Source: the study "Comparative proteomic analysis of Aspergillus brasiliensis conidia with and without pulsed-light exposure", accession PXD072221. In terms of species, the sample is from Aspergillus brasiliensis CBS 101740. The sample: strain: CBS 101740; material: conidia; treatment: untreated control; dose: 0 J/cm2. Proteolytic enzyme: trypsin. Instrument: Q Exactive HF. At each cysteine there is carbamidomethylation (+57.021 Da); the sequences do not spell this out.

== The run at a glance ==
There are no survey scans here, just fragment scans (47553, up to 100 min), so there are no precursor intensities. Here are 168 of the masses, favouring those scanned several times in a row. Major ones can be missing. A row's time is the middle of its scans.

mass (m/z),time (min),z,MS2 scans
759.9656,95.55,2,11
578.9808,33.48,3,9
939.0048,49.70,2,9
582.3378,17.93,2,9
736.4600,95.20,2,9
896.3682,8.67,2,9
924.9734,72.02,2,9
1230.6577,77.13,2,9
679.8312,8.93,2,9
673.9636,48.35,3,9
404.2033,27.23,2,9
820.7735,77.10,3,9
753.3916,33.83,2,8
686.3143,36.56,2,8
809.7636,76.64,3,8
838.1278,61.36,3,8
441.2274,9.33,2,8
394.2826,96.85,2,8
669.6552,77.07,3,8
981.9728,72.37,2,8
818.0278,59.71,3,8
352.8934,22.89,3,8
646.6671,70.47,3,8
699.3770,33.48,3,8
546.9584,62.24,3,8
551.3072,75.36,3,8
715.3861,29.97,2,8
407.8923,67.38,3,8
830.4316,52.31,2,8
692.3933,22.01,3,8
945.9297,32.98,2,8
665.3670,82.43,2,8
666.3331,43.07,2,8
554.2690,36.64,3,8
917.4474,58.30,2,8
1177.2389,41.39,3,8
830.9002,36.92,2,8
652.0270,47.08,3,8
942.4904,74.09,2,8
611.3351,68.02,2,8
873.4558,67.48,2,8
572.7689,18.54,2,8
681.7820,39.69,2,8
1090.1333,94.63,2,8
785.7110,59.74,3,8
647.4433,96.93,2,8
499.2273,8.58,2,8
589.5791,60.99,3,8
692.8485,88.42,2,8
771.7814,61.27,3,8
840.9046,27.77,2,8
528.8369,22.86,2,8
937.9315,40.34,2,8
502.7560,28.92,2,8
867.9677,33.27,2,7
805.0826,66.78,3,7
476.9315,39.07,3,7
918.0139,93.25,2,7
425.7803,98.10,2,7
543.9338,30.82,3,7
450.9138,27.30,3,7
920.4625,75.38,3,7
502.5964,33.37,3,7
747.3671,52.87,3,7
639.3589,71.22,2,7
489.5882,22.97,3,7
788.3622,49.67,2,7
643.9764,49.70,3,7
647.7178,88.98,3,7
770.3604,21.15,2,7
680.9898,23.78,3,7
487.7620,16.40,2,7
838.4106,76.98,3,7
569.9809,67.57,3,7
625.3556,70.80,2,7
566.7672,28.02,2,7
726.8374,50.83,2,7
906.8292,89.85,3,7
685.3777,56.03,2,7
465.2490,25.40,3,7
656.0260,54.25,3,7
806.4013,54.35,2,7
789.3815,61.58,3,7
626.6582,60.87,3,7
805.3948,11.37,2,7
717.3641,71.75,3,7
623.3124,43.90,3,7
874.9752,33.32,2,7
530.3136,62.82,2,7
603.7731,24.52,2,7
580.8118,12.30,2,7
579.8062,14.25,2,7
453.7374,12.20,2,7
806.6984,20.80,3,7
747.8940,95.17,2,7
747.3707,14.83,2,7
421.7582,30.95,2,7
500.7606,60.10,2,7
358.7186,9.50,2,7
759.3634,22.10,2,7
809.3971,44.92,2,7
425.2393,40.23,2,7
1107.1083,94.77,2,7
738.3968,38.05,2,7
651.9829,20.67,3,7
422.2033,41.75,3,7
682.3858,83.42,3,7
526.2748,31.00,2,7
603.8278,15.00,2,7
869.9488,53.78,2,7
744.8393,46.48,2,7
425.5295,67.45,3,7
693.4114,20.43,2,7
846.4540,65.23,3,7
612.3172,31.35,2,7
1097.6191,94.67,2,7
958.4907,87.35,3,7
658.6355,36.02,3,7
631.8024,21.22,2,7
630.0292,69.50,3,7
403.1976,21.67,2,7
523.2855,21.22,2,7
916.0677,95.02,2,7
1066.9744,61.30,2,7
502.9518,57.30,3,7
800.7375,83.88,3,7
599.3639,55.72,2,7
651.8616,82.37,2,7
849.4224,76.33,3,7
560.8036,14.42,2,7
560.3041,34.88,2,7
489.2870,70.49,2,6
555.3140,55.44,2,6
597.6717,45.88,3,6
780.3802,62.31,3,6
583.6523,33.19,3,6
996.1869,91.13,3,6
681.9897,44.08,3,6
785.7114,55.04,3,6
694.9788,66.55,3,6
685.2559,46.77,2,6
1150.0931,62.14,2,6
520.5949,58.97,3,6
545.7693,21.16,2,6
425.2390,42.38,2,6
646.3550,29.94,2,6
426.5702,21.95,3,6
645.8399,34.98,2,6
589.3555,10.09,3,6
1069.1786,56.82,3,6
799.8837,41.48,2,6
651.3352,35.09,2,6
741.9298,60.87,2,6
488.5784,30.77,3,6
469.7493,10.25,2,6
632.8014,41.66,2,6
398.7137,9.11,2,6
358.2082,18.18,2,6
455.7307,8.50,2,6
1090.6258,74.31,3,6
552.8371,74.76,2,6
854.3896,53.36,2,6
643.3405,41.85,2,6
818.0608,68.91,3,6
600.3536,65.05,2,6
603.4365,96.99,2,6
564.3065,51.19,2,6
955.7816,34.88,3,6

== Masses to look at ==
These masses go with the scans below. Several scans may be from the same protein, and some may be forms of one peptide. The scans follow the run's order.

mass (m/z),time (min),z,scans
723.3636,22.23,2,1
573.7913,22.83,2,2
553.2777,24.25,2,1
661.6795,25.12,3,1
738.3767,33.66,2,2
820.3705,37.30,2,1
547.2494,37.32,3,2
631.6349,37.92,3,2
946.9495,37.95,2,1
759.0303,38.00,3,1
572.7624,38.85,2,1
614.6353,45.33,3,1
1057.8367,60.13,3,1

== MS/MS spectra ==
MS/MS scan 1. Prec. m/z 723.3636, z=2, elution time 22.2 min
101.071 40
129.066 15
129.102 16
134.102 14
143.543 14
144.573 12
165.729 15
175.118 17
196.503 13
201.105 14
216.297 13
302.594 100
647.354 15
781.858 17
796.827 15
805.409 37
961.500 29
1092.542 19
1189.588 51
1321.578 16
Hits: {"GAQPMGVSAGQSTVR": "99%"}
Explained peaks:
- a2, 101.071
- b2, 129.066
- y1, 175.118
- y8, 805.409
- y10, 961.500
- y11, 1092.542
- y12, 1189.588

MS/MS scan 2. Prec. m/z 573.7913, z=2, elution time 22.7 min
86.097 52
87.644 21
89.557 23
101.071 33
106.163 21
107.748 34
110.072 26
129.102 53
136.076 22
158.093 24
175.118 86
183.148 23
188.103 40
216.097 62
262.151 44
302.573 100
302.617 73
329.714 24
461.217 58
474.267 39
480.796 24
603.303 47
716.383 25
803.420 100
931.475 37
Hits: {"NTQSIEEAVR": "99%"}
Explained peaks:
- imm. L/I, 86.097
- imm. Q, 101.071
- y1-17, 158.093
- y1, 175.118
- a2, 188.103
- b2, 216.097
- y4, 474.267
- y5, 603.303
- y6, 716.383
- y7, 803.420
- y8, 931.475

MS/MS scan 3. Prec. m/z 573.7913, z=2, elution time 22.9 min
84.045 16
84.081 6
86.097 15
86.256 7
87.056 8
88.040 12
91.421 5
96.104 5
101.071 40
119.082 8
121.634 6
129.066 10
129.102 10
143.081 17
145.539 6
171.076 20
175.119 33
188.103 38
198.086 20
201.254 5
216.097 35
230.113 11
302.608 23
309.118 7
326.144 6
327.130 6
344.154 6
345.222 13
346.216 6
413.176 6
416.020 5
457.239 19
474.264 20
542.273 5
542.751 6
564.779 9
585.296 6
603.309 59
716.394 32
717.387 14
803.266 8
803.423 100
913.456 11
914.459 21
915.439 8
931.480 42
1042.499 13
The same precursor as scan 2 and at about the same time. Shared peaks include scan 2's b2, y1, y4, y5, y6, y7 and y8.
Hits: {"NTQSIEEAVR": "99%"}
Explained peaks:
- imm. E-18, 84.045
- imm. L/I, 86.097
- a1, 87.056
- imm. Q, 101.071
- y1, 175.119
- a2, 188.103
- b2-18, 198.086
- b2, 216.097
- int(TQ), 230.113
- b3-18, 326.144
- b3-17, 327.130
- b3, 344.154
- y3, 345.222
- b4-18, 413.176
- y4-17, 457.239
- y4, 474.264
- precursor-18^2, 564.779
- y5-18, 585.296
- y5, 603.309
- y6, 716.394
- y7, 803.423
- y8-17, 914.459
- y8, 931.480

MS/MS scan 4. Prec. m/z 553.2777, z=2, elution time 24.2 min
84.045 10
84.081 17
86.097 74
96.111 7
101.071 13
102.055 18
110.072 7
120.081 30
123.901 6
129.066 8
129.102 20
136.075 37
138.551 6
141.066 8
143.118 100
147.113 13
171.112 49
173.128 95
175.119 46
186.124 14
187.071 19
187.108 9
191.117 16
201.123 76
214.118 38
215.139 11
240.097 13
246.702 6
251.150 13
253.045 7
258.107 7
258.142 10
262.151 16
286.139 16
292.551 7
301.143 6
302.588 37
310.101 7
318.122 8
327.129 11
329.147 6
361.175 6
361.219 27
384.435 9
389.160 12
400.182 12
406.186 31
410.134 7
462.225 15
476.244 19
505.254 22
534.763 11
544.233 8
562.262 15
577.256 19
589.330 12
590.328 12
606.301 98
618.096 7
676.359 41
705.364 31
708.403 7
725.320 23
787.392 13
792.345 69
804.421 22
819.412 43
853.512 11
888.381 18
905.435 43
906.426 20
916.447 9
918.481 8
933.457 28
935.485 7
Hits: {"SLLSQDAESR": "95%"}
Explained peaks:
- imm. E-18, 84.045
- imm. L/I, 86.097
- imm. Q, 101.071
- imm. E, 102.055
- a2, 173.128
- y1, 175.119
- b2, 201.123
- y2, 262.151
- y5, 577.256
- y7, 792.345
- y8, 905.435
Probable co-eluting peptide: ADVNVTVACR/2 at m/z 552.78, with b2 187.071, b3 286.139, b4 400.182, y3 406.186, y4 505.254, y5 606.301, y7 819.412, y8 918.481

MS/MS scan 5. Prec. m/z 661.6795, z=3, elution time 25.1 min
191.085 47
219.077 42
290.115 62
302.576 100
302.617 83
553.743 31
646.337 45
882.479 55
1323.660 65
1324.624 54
Hits: unidentified

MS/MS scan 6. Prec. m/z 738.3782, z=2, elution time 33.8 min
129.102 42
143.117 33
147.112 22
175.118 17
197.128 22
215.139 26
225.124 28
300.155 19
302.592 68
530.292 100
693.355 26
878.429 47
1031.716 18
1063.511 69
Hits: {"ELGIGQGQYPASQK": "90%"}
Explained peaks:
- y1-18, 129.102
- y1, 147.112
- a2, 215.139
- b2-18, 225.124
- b3, 300.155
- y5, 530.292
- y6, 693.355
- y8, 878.429
- y10, 1063.511

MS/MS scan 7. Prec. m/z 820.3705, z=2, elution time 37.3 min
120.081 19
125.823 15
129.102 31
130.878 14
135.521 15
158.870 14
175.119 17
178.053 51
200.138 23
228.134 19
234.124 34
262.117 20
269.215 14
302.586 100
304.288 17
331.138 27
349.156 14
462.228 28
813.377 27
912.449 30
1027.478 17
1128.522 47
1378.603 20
Hits: {"NFSYTDVHVDGTER": "99%"}
Explained peaks:
- imm. F, 120.081
- y1, 175.119
- a2, 234.124
- b2, 262.117
- b3-18, 331.138
- y4, 462.228
- y7, 813.377
- y8, 912.449
- y9, 1027.478
- y10, 1128.522
- y12, 1378.603

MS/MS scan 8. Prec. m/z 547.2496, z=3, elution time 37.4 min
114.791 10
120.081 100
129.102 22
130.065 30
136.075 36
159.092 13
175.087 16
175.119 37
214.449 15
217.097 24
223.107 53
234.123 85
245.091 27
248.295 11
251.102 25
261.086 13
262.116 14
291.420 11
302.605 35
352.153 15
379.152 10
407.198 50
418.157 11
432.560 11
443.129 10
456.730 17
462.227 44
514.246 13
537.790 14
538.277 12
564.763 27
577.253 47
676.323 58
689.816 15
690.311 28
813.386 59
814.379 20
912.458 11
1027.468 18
Same neutral mass as scan 7, in a different charge state and at about the same time. Recurring here: scan 7's b2, y1, y4, y7, y8 and y9.
Hits: {"NFSYTDVHVDGTER": "99%"}
Explained peaks:
- imm. F, 120.081
- imm. Y, 136.075
- y1, 175.119
- y4-17^2, 223.107
- a2, 234.123
- b2-17, 245.091
- int(SY), 251.102
- b2, 262.116
- y7^2, 407.198
- y8^2, 456.730
- y4, 462.227
- y9^2, 514.246
- y10^2, 564.763
- y5, 577.253
- y6, 676.323
- y12^2, 689.816
- y7, 813.386
- y8, 912.458
- y9, 1027.468

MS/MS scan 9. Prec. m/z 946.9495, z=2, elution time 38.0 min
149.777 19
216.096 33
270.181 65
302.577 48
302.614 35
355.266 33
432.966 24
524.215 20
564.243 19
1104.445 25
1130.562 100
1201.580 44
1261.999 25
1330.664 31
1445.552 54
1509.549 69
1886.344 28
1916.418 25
Hits: {"SQYNAGAAPSYVHDVTGR": "60%"}
Explained peaks:
- b2, 216.096
- b5, 564.243
- y10, 1130.562
- y11, 1201.580

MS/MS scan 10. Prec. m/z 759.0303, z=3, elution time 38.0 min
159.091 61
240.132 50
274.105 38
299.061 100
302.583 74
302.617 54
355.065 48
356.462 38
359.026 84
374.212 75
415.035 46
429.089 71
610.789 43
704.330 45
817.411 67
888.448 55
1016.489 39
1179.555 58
Hits: {"QKGVDDQHWYQALQSDQRA as its M+2 isotope": "90%"}
Explained peaks:
- imm. W, 159.091
- b2-17, 240.132
- y3, 374.212
- y6, 704.330
- y7, 817.411
- y8, 888.448

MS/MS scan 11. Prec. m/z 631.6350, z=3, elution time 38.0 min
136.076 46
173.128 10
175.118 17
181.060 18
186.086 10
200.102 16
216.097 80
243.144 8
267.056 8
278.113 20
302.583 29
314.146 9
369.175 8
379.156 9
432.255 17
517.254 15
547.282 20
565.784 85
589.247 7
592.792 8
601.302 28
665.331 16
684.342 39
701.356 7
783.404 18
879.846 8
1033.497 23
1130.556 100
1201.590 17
Hits: {"SQYNAGAAPSYVHDVTGR": "99%"}
Explained peaks:
- imm. Y, 136.076
- y1, 175.118
- int(NA), 186.086
- int(AGA), 200.102
- b2, 216.097
- int(YN), 278.113
- int(NAGA), 314.146
- b3, 379.156
- y4, 432.255
- y9^2, 517.254
- y5, 547.282
- y10^2, 565.784
- y11-17^2, 592.792
- y11^2, 601.302
- y13^2, 665.331
- y6, 684.342
- y7, 783.404
- y9, 1033.497
- y10, 1130.556
- y11, 1201.590

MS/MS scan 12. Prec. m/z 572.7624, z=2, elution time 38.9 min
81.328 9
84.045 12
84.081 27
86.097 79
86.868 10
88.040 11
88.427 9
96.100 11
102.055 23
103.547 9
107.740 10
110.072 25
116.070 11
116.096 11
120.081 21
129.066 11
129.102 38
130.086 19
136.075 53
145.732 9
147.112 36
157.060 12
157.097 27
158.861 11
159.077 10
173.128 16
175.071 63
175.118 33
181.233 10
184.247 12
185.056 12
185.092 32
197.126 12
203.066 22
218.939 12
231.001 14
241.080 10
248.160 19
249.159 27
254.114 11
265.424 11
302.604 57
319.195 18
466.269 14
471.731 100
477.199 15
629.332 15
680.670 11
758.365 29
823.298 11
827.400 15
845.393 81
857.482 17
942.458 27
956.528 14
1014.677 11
Hits: {"DSPSEYFATK": "99%"}
Explained peaks:
- imm. E-18, 84.045
- imm. K-17, 84.081
- a1, 88.040
- imm. E, 102.055
- imm. F, 120.081
- y1-18, 129.102
- y1-17, 130.086
- imm. Y, 136.075
- y1, 147.112
- int(SP-28), 157.097
- a2, 175.071
- b2-18, 185.056
- int(SP), 185.092
- b2, 203.066
- y2, 248.160
- y3, 319.195
- y4, 466.269
- y8^2, 471.731
- int(PSEY), 477.199
- y5, 629.332
- y6, 758.365
- y7-18, 827.400
- y7, 845.393
- y8, 942.458

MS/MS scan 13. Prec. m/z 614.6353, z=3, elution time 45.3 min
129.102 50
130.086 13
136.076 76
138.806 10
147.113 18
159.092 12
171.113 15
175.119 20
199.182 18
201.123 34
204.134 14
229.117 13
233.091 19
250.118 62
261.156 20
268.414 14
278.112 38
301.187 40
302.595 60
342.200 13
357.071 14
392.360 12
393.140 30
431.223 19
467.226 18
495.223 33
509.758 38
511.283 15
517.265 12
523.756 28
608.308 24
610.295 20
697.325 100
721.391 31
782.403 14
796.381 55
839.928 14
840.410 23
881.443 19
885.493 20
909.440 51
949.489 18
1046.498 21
Hits: {"YDVDRFIHVSSYNAR": "99%"}
Explained peaks:
- imm. Y, 136.076
- y1, 175.119
- y8^2, 467.226
- b8^2, 523.756
- y5, 610.295
- y6, 697.325
- y13^2, 782.403
- y7, 796.381
- y14^2, 839.928
- b7, 909.440
- b8, 1046.498

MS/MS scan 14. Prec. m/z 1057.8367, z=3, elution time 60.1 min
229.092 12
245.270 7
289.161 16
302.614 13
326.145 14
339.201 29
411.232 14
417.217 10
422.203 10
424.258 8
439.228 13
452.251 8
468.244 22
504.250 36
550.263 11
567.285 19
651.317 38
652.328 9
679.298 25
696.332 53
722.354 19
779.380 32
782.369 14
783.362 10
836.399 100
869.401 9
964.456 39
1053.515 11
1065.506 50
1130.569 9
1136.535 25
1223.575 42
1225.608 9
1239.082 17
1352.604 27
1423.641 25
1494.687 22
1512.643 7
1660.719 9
Hits: {"NNPIQEPSGPITNDSLAAESATQGGAFSQNR": "99%"}
Explained peaks:
- b2, 229.092
- y2, 289.161
- b3, 326.145
- int(PIQ), 339.201
- a4, 411.232
- y3, 417.217
- b4-17, 422.203
- b4, 439.228
- int(PSGPI), 452.251
- int(PIQE), 468.244
- y4, 504.250
- b5-17, 550.263
- b5, 567.285
- y5, 651.317
- int(PIQEPS), 652.328
- b6-17, 679.298
- b6, 696.332
- y6, 722.354
- y7, 779.380
- y8, 836.399
- y9, 964.456
- y10, 1065.506
- y11, 1136.535
- y12, 1223.575
- y13, 1352.604
- y14, 1423.641
- y15, 1494.687

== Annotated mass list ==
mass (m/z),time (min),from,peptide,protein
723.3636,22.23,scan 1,GAQPMGVSAGQSTVR,Uncharacterized protein (A0A1L9UPA3)
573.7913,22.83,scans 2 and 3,NTQSIEEAVR,NAD-dependent epimerase/dehydratase domain-containing protein (A0A1L9UNK9)
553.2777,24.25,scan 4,SLLSQDAESR,Actin cytoskeleton-regulatory complex protein PAN1 (A0A1L9U4R9)
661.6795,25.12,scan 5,not assigned,-
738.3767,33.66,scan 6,ELGIGQGQYPASQK,Uncharacterized protein (A0A1L9UPA3)
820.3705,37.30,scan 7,NFSYTDVHVDGTER,NAD-dependent epimerase/dehydratase domain-containing protein (A0A1L9UNK9)
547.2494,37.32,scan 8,NFSYTDVHVDGTER,NAD-dependent epimerase/dehydratase domain-containing protein (A0A1L9UNK9)
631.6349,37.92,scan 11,SQYNAGAAPSYVHDVTGR,Uncharacterized protein (A0A1L9UPA3)
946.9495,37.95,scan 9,SQYNAGAAPSYVHDVTGR (uncertain),"Uncharacterized protein (A0A1L9UPA3), if the peptide is right"
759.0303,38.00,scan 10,QKGVDDQHWYQALQSDQRA as its M+2 isotope,Uncharacterized protein (A0A1L9UPA3)
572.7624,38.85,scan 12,DSPSEYFATK,NAD-dependent epimerase/dehydratase domain-containing protein (A0A1L9UNK9)
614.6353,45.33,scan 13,YDVDRFIHVSSYNAR,NAD-dependent epimerase/dehydratase domain-containing protein (A0A1L9UNK9)
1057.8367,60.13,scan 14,NNPIQEPSGPITNDSLAAESATQGGAFSQNR,Uncharacterized protein (A0A1L9UPA3)

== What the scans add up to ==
- Scans 1, 6, 10, 11 and 14: 5 peptides of Uncharacterized protein (ASPBRDRAFT_41242, A0A1L9UPA3). These scans cover residues 25-70, 120-133, 171-188 and 248-266 of its 266 residues. Scan 9 may belong here too.
- Scans 2, 3, 7, 8, 12 and 13: 4 peptides of NAD-dependent epimerase/dehydratase domain-containing protein (ASPBRDRAFT_40890, A0A1L9UNK9). These scans cover residues 103-112, 129-142, 150-164 and 166-175 of its 372 residues.